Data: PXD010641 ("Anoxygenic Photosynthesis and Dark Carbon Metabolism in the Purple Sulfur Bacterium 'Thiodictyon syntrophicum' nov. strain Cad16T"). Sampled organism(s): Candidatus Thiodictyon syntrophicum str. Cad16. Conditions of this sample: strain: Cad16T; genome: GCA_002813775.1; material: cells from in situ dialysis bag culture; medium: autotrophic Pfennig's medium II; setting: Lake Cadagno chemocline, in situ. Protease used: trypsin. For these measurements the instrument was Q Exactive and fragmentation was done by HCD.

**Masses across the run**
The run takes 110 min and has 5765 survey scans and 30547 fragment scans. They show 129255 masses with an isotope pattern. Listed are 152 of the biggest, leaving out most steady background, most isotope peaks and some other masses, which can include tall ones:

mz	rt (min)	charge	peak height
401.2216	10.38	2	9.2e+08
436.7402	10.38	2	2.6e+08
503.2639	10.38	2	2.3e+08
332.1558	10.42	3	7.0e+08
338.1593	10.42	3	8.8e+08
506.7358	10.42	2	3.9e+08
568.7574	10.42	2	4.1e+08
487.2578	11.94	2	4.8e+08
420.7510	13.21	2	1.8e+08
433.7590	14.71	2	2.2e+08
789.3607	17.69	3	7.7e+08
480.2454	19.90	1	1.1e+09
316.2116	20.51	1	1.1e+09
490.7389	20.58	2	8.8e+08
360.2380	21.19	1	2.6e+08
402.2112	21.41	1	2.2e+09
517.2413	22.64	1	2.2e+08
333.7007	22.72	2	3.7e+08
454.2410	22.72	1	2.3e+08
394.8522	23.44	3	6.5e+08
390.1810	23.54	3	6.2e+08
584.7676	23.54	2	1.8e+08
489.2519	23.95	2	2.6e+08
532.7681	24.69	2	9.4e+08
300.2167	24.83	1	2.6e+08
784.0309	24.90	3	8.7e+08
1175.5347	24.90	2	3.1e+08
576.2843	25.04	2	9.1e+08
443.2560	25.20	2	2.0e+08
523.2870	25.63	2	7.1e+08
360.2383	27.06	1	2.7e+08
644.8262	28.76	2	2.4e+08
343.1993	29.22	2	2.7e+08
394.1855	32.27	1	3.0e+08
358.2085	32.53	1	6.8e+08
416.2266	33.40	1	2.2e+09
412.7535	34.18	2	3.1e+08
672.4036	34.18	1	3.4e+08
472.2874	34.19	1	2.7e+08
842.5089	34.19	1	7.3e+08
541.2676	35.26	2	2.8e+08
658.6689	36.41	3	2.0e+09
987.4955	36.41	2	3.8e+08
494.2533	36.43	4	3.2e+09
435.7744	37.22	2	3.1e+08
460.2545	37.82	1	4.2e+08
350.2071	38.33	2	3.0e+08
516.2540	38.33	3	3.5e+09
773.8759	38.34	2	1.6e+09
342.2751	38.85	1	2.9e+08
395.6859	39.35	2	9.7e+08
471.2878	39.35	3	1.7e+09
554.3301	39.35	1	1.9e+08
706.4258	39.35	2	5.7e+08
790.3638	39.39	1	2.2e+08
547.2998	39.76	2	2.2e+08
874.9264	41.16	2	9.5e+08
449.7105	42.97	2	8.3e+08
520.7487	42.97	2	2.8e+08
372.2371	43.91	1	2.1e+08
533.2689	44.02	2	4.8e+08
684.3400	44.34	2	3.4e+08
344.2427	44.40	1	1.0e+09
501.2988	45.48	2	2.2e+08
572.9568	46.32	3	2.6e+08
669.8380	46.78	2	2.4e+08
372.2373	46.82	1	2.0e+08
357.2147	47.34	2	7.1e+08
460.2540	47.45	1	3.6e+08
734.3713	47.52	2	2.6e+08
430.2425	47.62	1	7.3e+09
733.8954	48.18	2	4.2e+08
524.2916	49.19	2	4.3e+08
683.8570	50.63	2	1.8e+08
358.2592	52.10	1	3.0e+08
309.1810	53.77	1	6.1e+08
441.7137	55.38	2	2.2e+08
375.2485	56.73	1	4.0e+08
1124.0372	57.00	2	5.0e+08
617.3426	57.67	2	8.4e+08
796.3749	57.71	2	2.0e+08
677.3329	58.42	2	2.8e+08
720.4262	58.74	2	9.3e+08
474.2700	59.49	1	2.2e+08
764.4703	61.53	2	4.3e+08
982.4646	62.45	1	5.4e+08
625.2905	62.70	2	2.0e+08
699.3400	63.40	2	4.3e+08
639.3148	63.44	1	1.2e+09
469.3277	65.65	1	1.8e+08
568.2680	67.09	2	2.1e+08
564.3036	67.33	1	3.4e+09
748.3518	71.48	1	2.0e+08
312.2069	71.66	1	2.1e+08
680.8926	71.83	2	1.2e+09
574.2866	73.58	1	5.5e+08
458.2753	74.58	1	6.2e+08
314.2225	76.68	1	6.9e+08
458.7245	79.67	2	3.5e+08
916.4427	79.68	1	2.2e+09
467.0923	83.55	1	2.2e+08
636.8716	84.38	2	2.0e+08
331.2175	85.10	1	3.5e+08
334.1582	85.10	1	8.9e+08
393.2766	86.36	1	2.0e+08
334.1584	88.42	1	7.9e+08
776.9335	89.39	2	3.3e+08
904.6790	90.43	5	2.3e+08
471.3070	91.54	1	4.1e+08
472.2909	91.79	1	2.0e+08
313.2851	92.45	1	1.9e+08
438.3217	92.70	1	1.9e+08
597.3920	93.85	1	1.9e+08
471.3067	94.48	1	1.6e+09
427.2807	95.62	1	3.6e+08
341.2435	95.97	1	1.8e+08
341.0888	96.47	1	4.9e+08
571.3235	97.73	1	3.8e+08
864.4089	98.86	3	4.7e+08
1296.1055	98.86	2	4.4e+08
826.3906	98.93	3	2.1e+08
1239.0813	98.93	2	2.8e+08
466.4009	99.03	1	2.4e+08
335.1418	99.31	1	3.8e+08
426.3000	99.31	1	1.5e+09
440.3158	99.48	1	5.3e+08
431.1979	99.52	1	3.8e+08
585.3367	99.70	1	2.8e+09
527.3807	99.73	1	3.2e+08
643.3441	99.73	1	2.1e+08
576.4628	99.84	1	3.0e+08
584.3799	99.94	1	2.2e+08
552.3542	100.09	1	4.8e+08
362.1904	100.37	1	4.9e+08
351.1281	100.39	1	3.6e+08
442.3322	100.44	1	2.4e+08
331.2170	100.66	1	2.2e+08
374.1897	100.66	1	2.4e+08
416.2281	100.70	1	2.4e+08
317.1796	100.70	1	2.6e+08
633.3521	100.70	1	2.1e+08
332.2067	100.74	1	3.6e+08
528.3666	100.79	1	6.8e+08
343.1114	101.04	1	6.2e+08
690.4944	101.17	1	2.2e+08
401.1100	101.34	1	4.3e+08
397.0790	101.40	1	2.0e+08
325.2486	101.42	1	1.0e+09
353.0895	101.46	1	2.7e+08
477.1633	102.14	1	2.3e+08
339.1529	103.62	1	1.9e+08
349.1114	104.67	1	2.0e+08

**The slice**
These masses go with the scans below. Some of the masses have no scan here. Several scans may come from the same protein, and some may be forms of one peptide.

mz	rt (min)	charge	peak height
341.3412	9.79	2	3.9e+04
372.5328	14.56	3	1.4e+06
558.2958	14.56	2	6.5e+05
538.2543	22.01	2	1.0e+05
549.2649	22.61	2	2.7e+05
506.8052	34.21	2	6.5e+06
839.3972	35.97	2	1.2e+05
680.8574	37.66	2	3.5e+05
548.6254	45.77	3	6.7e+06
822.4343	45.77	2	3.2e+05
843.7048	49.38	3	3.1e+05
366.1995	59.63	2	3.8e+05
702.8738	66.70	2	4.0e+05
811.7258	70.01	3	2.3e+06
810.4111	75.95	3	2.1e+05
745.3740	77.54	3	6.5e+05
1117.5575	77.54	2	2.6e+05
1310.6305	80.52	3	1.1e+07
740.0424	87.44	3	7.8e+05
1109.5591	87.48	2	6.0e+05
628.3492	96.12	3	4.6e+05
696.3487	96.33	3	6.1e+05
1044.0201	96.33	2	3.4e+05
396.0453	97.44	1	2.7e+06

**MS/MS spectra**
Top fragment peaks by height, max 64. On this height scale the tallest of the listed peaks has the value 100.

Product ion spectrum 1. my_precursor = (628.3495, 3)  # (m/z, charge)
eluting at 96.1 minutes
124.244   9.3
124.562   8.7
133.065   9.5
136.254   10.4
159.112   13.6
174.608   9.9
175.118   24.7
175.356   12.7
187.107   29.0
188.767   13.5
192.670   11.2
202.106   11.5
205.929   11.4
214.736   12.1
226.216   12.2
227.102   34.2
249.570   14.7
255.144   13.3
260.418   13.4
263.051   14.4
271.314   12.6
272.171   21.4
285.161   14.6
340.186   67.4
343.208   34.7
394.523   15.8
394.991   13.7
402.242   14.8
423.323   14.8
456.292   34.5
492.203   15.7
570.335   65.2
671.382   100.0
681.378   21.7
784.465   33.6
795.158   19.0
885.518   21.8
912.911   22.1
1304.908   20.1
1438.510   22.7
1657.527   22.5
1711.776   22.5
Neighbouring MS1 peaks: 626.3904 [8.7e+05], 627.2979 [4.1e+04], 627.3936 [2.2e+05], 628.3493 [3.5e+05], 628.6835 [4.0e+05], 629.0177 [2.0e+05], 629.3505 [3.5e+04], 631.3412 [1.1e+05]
Peptide: VSPELLVEMTLTNIAPR
Match confidence: 99%
Protein: Spermidine/putrescine import ATP-binding protein PotA (potA, A0A2K8U5L1, Candidatus Thiodictyon)
Fragment matches: 159.112 is a2, 175.118 is y1, 187.107 is b2, 227.102 is internal PE, 255.144 is y2-NH3, 272.171 is y2, 340.186 is internal PEL, 343.208 is y3, 456.292 is y4, 570.335 is y5, 671.382 is y6, 681.378 is internal PELLVE, 784.465 is y7, 885.518 is y8

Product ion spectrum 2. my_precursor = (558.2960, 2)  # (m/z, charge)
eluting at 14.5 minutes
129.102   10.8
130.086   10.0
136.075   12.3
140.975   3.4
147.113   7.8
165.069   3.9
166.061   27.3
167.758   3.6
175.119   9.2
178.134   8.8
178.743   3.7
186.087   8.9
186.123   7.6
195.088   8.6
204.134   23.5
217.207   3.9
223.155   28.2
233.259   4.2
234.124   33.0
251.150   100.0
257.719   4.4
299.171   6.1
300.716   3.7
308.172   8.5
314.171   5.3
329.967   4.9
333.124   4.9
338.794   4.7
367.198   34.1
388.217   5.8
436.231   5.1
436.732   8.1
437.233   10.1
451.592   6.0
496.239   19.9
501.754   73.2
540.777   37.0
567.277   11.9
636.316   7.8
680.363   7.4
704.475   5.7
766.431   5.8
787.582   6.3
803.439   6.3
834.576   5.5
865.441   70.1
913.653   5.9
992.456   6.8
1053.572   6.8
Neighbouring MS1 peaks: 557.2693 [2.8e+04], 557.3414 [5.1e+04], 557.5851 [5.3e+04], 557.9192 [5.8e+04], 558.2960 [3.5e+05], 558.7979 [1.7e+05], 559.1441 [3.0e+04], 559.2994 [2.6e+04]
Peptide: LHGQIAEYGK
Match confidence: 99%
Protein: Thiol:disulfide interchange protein (THSYN_14465, A0A2K8U8W3, Candidatus Thiodictyon)
Fragment matches: 129.102 is y1-H2O, 130.086 is y1-NH3, 136.075 is Imm-Y, 147.113 is y1, 186.087 is internal GQ, 186.123 is y2-H2O, 195.088 is internal HG, 204.134 is y2, 223.155 is a2, 251.150 is b2, 299.171 is internal GQI, 308.172 is b3, 314.171 is internal IAE, 367.198 is y3, 436.231 is b4, 496.239 is y4, 501.754 is y9++, 567.277 is y5, 680.363 is y6, 865.441 is y8

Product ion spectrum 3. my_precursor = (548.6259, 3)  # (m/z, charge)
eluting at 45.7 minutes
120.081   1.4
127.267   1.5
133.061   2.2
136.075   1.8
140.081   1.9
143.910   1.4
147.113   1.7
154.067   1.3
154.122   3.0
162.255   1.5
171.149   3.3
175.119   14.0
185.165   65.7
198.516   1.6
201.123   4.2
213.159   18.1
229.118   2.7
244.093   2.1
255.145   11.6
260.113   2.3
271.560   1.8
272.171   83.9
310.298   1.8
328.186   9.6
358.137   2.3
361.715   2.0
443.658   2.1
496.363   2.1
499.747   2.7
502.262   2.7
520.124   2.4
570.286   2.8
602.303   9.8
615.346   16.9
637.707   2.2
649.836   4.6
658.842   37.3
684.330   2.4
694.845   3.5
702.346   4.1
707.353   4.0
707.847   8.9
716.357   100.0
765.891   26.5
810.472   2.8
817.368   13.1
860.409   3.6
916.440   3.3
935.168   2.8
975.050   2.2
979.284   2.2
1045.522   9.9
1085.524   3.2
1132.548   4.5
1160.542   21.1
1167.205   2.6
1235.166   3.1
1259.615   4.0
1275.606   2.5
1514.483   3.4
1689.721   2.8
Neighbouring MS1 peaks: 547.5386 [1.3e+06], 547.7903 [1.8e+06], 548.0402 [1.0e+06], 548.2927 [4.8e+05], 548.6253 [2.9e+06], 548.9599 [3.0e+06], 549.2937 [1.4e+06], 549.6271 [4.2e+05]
Peptide: IVDLTSREDLTEPR
Match confidence: 99%
Protein: Thiol:disulfide interchange protein (THSYN_14465, A0A2K8U8W3, Candidatus Thiodictyon)
Fragment matches: 175.119 is y1, 185.165 is a2, 201.123 is internal DL-CO, 213.159 is b2, 229.118 is internal DL, 255.145 is y2-NH3, 272.171 is y2, 328.186 is b3, 499.747 is y8-NH3++, 502.262 is y4, 602.303 is y10++, 615.346 is y5, 649.836 is y11-H2O++, 658.842 is y11++, 707.353 is y12-H2O++, 707.847 is y12-NH3++, 716.357 is y12++, 765.891 is y13++, 1085.524 is y9-NH3

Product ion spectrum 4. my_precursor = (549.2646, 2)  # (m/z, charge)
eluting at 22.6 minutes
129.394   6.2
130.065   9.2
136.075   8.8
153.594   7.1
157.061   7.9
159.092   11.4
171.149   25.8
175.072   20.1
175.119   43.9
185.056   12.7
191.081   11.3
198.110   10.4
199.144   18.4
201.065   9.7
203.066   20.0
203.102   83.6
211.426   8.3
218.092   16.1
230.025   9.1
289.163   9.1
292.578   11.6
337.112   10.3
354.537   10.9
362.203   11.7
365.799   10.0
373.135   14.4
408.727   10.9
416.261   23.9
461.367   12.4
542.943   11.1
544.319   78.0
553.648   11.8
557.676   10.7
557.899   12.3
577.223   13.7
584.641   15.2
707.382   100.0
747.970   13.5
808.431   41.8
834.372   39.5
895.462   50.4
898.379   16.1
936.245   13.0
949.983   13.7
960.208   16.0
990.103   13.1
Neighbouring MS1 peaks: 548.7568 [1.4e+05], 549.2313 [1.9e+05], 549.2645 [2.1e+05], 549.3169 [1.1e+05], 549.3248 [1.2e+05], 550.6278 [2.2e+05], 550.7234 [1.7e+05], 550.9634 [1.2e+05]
Peptide: DSSTYQAAVR
Match confidence: 99%
Protein: Methyl-accepting chemotaxis protein (THSYN_04330, A0A2K8U3U8, Candidatus Thiodictyon)
Fragment matches: 136.075 is Imm-Y, 175.072 is a2, 175.119 is y1, 185.056 is b2-H2O, 203.066 is b2, 373.135 is b4-H2O, 416.261 is y4, 544.319 is y5, 707.382 is y6, 808.431 is y7, 895.462 is y8

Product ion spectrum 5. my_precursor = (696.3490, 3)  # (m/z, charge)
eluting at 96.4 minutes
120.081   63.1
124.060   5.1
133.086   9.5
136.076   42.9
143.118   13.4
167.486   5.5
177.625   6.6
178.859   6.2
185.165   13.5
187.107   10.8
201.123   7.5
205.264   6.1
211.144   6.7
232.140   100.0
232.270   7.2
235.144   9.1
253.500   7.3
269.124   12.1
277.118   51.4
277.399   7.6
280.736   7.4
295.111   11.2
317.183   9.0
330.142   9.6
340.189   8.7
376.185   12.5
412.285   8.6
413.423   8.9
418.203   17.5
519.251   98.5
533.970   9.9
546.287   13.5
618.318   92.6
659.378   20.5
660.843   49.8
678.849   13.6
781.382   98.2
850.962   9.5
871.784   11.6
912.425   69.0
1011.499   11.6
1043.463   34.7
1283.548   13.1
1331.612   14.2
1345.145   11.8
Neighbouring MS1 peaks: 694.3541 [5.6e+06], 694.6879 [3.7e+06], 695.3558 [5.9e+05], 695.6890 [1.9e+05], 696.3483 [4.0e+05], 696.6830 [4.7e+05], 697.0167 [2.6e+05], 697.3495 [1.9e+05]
Peptide: GLFEVLVGTQMMYVTADGR
Match confidence: 99%
Protein: Thiol:disulfide interchange protein (THSYN_14465, A0A2K8U8W3, Candidatus Thiodictyon)
Fragment matches: 120.081 is Imm-F, 136.076 is Imm-Y, 143.118 is a2, 201.123 is internal VT, 232.140 is y2, 277.118 is internal FE, 295.111 is internal MY, 330.142 is y3-NH3, 376.185 is internal FEV, 418.203 is y4, 519.251 is y5, 546.287 is b5, 618.318 is y6, 659.378 is b6, 781.382 is y7, 912.425 is y8, 1043.463 is y9

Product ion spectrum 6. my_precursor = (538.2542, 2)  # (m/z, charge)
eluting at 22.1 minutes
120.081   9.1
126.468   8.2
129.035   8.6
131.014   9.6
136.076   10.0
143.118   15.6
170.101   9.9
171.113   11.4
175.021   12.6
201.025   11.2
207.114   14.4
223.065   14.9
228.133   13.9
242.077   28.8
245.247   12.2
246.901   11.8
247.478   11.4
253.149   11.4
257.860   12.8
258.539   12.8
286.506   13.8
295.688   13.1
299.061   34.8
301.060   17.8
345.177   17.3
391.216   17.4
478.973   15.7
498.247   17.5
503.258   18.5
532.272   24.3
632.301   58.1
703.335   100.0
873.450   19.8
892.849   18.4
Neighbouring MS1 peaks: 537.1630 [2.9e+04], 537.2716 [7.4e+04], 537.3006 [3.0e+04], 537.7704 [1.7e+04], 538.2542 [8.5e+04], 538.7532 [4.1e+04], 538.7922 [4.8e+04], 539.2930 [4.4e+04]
Peptide: DSGLAEAEQR
Match confidence: 90%
Protein: Uncharacterized protein (THSYN_09880, A0A2K8U6L2, Candidatus Thiodictyon)
Fragment matches: 242.077 is b3-H2O, 503.258 is y4, 632.301 is y5, 703.335 is y6, 873.450 is y8

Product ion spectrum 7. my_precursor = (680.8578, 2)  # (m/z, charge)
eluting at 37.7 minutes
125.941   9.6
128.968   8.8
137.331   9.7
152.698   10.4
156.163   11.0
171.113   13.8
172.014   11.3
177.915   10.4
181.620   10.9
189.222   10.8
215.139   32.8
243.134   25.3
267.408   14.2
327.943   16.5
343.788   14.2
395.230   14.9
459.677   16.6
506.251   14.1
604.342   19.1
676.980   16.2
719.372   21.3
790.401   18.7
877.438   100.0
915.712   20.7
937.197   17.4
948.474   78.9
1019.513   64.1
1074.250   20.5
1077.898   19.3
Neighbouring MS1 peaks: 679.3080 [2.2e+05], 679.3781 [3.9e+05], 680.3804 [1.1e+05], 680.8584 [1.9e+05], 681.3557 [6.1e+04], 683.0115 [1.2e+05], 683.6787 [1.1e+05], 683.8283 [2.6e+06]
Peptide: EIVAASADTAASVR
Match confidence: 99%
Protein: Methyl-accepting chemotaxis protein (THSYN_04330, A0A2K8U3U8, Candidatus Thiodictyon)
Fragment matches: 171.113 is internal VA, 215.139 is a2, 243.134 is b2, 395.230 is b4-H2O, 604.342 is y6, 719.372 is y7, 790.401 is y8, 877.438 is y9, 948.474 is y10, 1019.513 is y11

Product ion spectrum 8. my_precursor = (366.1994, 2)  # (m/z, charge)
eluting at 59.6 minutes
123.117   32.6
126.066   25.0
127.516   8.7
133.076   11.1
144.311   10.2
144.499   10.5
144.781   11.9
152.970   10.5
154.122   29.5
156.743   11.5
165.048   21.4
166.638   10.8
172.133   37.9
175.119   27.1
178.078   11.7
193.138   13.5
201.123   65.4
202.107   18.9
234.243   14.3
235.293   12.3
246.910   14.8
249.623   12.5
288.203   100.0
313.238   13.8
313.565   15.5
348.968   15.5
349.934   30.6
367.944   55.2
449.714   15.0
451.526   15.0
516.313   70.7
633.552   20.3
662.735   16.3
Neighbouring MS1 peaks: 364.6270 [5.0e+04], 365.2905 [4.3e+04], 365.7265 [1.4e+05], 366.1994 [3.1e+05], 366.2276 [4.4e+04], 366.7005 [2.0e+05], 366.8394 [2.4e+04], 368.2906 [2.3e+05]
Peptide: unidentified

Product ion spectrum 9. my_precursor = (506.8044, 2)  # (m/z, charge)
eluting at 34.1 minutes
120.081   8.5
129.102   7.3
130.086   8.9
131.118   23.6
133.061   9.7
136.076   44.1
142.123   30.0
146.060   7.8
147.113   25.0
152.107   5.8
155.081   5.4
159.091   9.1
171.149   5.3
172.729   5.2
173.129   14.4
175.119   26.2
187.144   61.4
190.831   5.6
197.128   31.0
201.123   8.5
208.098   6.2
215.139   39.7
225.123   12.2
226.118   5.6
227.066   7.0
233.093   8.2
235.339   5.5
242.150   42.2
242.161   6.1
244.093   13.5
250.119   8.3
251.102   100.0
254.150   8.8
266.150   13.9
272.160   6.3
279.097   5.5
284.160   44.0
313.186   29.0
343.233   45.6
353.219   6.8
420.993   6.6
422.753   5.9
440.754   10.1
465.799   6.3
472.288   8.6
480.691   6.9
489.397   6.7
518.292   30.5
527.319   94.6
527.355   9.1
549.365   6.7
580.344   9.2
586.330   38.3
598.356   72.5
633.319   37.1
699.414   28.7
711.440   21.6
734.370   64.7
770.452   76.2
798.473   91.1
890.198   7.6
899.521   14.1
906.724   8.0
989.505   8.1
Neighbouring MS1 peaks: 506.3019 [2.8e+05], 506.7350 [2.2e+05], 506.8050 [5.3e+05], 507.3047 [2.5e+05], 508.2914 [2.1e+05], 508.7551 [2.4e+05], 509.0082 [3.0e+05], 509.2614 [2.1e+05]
Peptide: ITSIAPSPVK
Match confidence: 99%
Protein: Thiol:disulfide interchange protein (THSYN_14465, A0A2K8U8W3, Candidatus Thiodictyon)
Fragment matches: 129.102 is y1-H2O, 130.086 is y1-NH3, 147.113 is y1, 187.144 is a2, 197.128 is b2-H2O, 215.139 is b2, 254.150 is internal SIA-H2O, 272.160 is internal SIA, 284.160 is b3-H2O, 343.233 is y3, 527.319 is y5, 580.344 is y6-H2O, 598.356 is y6, 711.440 is y7, 798.473 is y8, 899.521 is y9

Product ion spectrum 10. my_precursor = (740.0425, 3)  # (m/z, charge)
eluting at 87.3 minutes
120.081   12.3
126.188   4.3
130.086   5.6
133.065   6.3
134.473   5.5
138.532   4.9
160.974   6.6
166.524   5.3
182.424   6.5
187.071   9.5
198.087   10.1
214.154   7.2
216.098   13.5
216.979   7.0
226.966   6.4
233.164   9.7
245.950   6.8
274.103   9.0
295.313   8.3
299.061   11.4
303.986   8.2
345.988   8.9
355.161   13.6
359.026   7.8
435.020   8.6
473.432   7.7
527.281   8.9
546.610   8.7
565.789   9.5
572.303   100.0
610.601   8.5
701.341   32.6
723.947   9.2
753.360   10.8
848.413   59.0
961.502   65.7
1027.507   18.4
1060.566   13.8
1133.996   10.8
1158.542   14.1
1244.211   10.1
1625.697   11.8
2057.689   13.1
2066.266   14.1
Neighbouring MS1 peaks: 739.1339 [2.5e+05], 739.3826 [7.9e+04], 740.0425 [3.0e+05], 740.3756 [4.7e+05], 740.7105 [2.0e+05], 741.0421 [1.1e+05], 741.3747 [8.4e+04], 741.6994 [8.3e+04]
Peptide: QLVDGLGESQMVIFEPAGEAK
Match confidence: 90%
Protein: Thiol:disulfide interchange protein (THSYN_14465, A0A2K8U8W3, Candidatus Thiodictyon)
Fragment matches: 120.081 is Imm-F, 130.086 is y1-NH3, 187.071 is internal GE, 198.087 is internal SQ-H2O, 214.154 is a2, 216.098 is internal SQ, 274.103 is internal GES, 355.161 is internal EPAG, 572.303 is y6, 701.341 is y7, 848.413 is y8, 961.502 is y9, 1027.507 is b10, 1060.566 is y10, 1158.542 is b11

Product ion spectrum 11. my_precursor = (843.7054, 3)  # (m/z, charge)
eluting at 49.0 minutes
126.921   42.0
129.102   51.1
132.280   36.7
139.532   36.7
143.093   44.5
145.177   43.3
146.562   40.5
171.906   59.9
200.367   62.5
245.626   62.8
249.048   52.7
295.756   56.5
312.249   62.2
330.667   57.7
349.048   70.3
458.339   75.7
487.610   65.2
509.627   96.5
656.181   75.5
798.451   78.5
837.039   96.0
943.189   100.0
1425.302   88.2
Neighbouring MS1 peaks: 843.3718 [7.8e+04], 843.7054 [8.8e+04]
Peptide: none found

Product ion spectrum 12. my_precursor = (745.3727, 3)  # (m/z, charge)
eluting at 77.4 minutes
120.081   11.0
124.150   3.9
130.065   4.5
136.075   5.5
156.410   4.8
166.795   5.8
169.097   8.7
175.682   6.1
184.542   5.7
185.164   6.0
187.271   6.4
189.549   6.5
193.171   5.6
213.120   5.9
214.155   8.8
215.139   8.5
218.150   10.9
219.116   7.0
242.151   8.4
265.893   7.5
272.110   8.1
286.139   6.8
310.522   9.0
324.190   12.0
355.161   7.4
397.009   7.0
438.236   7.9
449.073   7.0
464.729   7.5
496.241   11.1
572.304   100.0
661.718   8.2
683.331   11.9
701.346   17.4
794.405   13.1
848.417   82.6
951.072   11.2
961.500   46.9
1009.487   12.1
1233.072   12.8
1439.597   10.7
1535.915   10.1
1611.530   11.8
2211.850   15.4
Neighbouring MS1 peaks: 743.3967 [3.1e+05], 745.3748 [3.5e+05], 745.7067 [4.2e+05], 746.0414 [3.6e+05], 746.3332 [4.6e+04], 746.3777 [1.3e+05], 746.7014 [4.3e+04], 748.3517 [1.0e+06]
Against scan 10, the neutral mass is about 15.99 Da heavier. The peaks in common include that scan's y6, y7, y8 and y9.
Peptide: QLVDGLGESQM(+15.99)VIFEPAGEAK
Match confidence: 90%
Protein: Thiol:disulfide interchange protein (THSYN_14465, A0A2K8U8W3, Candidatus Thiodictyon)
Fragment matches: 120.081 is Imm-F, 169.097 is internal PA, 214.155 is a2, 218.150 is y2, 242.151 is b2, 286.139 is internal DGL, 324.190 is b3-NH3, 355.161 is internal EPAG, 438.236 is b4-H2O, 496.241 is b5-NH3, 572.304 is y6, 683.331 is y7-H2O, 701.346 is y7, 794.405 is b8-H2O, 848.417 is y8, 961.500 is y9, 1009.487 is b10-H2O

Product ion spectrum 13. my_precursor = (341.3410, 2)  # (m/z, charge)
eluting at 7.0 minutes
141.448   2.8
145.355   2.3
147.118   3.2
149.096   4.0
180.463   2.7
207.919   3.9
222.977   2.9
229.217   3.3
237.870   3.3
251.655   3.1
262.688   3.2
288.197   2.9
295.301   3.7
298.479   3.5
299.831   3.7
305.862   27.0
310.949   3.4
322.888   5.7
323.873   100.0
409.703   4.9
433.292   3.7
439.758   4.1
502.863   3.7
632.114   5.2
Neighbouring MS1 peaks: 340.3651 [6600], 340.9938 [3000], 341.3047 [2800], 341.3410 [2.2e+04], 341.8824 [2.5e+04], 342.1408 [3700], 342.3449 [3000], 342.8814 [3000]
Peptide: not identified

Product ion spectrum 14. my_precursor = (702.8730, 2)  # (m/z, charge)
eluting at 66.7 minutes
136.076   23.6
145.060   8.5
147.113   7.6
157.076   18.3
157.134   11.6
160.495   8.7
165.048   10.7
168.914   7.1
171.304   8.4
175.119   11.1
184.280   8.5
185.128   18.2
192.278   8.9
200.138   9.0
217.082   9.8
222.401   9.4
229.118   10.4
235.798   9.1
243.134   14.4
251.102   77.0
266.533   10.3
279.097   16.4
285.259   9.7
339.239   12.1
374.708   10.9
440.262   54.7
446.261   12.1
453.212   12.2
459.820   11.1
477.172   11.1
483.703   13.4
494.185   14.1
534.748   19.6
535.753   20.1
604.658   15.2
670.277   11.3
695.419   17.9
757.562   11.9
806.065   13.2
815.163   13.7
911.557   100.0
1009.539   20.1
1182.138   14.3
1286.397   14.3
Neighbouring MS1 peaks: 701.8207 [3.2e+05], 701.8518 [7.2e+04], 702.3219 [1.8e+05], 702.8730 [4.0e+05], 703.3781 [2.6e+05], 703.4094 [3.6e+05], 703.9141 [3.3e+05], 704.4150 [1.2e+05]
Peptide: DYSGAPLGVVEVAK
Match confidence: 65%
Protein: Methyl-accepting chemotaxis protein (THSYN_04330, A0A2K8U3U8, Candidatus Thiodictyon), if the peptide is right
Fragment matches: 136.076 is Imm-Y, 147.113 is y1, 200.138 is y2-H2O, 251.102 is a2, 279.097 is b2, 446.261 is y4, 494.185 is b5, 911.557 is y9

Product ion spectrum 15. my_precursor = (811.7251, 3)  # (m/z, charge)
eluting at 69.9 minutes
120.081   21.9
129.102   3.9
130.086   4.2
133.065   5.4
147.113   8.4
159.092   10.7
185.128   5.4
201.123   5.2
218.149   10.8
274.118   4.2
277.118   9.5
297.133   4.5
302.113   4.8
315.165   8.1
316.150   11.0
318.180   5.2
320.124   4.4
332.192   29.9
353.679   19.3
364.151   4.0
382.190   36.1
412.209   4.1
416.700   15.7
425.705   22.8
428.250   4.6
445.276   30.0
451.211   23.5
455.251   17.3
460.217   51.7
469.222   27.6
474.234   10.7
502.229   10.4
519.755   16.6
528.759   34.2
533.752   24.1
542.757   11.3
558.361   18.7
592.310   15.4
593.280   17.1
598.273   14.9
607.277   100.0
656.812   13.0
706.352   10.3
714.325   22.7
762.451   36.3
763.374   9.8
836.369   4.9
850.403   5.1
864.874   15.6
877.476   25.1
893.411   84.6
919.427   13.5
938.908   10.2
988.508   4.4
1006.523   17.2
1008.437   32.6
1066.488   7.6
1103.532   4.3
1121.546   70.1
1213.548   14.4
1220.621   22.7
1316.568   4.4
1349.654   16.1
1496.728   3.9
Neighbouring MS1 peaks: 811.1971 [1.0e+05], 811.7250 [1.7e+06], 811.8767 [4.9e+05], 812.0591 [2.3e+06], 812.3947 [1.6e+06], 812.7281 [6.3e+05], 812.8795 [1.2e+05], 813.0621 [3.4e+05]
Peptide: none found

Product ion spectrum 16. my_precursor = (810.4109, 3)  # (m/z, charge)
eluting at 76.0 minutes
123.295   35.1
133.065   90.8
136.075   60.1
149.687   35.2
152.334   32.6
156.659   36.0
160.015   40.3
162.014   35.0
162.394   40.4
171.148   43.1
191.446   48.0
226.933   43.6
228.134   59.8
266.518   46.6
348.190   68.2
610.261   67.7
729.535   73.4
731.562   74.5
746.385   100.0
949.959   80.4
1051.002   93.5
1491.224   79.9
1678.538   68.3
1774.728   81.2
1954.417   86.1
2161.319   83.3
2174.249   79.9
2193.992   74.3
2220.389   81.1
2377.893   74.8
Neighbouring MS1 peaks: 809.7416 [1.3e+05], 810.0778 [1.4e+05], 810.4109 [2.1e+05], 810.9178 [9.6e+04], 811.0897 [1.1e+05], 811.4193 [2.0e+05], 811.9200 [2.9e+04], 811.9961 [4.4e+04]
Peptide: not identified

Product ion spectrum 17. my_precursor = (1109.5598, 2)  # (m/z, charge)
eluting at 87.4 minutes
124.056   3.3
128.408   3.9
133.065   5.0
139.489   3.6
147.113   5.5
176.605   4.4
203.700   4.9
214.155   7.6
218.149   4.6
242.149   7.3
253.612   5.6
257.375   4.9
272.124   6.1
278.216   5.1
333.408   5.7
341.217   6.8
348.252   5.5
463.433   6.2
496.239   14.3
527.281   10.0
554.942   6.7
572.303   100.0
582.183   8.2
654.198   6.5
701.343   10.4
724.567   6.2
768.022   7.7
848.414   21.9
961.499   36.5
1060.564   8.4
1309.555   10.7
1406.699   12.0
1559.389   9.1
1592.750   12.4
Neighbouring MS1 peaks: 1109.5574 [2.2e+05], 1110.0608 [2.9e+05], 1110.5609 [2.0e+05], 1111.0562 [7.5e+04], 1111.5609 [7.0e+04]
Same neutral mass as scan 10, at another charge and at about the same time. Recurring here: scan 10's y6, y7, y8, y9 and y10.
Peptide: QLVDGLGESQMVIFEPAGEAK
Match confidence: 99%
Protein: Thiol:disulfide interchange protein (THSYN_14465, A0A2K8U8W3, Candidatus Thiodictyon)
Fragment matches: 147.113 is y1, 214.155 is a2, 218.149 is y2, 242.149 is b2, 272.124 is internal VDG, 341.217 is b3, 496.239 is b5-NH3, 572.303 is y6, 701.343 is y7, 848.414 is y8, 961.499 is y9, 1060.564 is y10, 1406.699 is y13, 1592.750 is y15

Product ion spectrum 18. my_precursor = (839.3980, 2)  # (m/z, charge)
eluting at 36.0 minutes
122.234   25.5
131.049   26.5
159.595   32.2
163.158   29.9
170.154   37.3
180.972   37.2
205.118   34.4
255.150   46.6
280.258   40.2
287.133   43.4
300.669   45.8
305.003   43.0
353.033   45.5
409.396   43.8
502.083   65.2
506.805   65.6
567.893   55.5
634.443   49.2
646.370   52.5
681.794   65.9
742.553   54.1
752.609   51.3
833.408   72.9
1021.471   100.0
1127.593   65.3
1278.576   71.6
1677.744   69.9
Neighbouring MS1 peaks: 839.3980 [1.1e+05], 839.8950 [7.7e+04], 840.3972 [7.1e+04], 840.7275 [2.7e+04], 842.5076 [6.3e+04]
Peptide: GTAGIEQGMQESAATAR
Match confidence: 90%
Protein: Methyl-accepting chemotaxis protein (THSYN_04330, A0A2K8U3U8, Candidatus Thiodictyon)
Fragment matches: 287.133 is b4, 833.408 is y8, 1021.471 is y10, 1278.576 is y12

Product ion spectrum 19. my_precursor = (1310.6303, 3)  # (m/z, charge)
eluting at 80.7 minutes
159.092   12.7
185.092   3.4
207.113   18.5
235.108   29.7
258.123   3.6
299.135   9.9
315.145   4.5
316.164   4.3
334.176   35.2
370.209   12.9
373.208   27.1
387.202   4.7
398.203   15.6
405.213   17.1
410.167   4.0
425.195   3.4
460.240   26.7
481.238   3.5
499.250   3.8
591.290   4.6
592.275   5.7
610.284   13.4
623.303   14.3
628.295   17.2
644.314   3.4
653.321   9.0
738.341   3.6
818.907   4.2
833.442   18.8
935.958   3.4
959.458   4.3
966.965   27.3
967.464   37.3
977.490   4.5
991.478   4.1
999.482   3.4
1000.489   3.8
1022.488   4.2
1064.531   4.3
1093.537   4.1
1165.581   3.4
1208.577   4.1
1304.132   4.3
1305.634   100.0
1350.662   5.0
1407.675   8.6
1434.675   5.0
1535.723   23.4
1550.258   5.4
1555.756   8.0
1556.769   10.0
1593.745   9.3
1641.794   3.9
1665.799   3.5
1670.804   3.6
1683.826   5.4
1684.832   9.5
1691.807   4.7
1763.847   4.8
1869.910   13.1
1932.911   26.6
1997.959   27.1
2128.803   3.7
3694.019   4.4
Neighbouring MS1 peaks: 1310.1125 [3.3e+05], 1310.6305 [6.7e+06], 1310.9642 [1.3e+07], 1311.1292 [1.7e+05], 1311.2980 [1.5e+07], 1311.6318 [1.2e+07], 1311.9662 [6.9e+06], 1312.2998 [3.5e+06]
Peptide: unidentified

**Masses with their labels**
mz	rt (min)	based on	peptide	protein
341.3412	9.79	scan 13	unlabelled	-
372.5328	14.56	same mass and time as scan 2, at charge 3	LHGQIAEYGK	Thiol:disulfide interchange protein (A0A2K8U8W3)
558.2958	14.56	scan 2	LHGQIAEYGK	Thiol:disulfide interchange protein (A0A2K8U8W3)
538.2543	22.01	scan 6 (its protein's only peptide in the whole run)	DSGLAEAEQR	Uncharacterized protein (A0A2K8U6L2) (rests on one peptide)
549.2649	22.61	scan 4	DSSTYQAAVR	Methyl-accepting chemotaxis protein (A0A2K8U3U8)
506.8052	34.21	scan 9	ITSIAPSPVK	Thiol:disulfide interchange protein (A0A2K8U8W3)
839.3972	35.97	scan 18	GTAGIEQGMQESAATAR	Methyl-accepting chemotaxis protein (A0A2K8U3U8)
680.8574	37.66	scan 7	EIVAASADTAASVR	Methyl-accepting chemotaxis protein (A0A2K8U3U8)
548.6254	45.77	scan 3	IVDLTSREDLTEPR	Thiol:disulfide interchange protein (A0A2K8U8W3)
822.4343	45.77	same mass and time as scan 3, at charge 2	IVDLTSREDLTEPR	Thiol:disulfide interchange protein (A0A2K8U8W3)
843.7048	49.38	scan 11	unlabelled	-
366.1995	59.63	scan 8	unlabelled	-
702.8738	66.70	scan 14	DYSGAPLGVVEVAK (uncertain)	Methyl-accepting chemotaxis protein (A0A2K8U3U8), if the peptide is right
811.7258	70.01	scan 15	unlabelled	-
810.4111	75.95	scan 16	unlabelled	-
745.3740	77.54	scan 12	QLVDGLGESQM(+15.99)VIFEPAGEAK	Thiol:disulfide interchange protein (A0A2K8U8W3)
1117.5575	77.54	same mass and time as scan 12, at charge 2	QLVDGLGESQM(+15.99)VIFEPAGEAK	Thiol:disulfide interchange protein (A0A2K8U8W3)
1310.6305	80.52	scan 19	unlabelled	-
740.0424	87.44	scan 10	QLVDGLGESQMVIFEPAGEAK	Thiol:disulfide interchange protein (A0A2K8U8W3)
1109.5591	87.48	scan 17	QLVDGLGESQMVIFEPAGEAK	Thiol:disulfide interchange protein (A0A2K8U8W3)
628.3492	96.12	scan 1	VSPELLVEMTLTNIAPR	potA
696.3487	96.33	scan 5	GLFEVLVGTQMMYVTADGR	Thiol:disulfide interchange protein (A0A2K8U8W3)
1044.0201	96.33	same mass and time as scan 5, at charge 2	GLFEVLVGTQMMYVTADGR	Thiol:disulfide interchange protein (A0A2K8U8W3)
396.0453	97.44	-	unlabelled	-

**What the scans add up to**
- Scans 2, 3, 5, 9, 10, 12 and 17: 5 peptides of Thiol:disulfide interchange protein (THSYN_14465, A0A2K8U8W3, Candidatus Thiodictyon). These scans cover residues 40-68, 75-88, 95-115 and 132-141 of its 253 residues.
- Scans 4, 7 and 18: 3 peptides of Methyl-accepting chemotaxis protein (THSYN_04330, A0A2K8U3U8, Candidatus Thiodictyon). These scans cover residues 270-279, 541-557 and 596-609 of its 653 residues. Scan 14 may belong here too.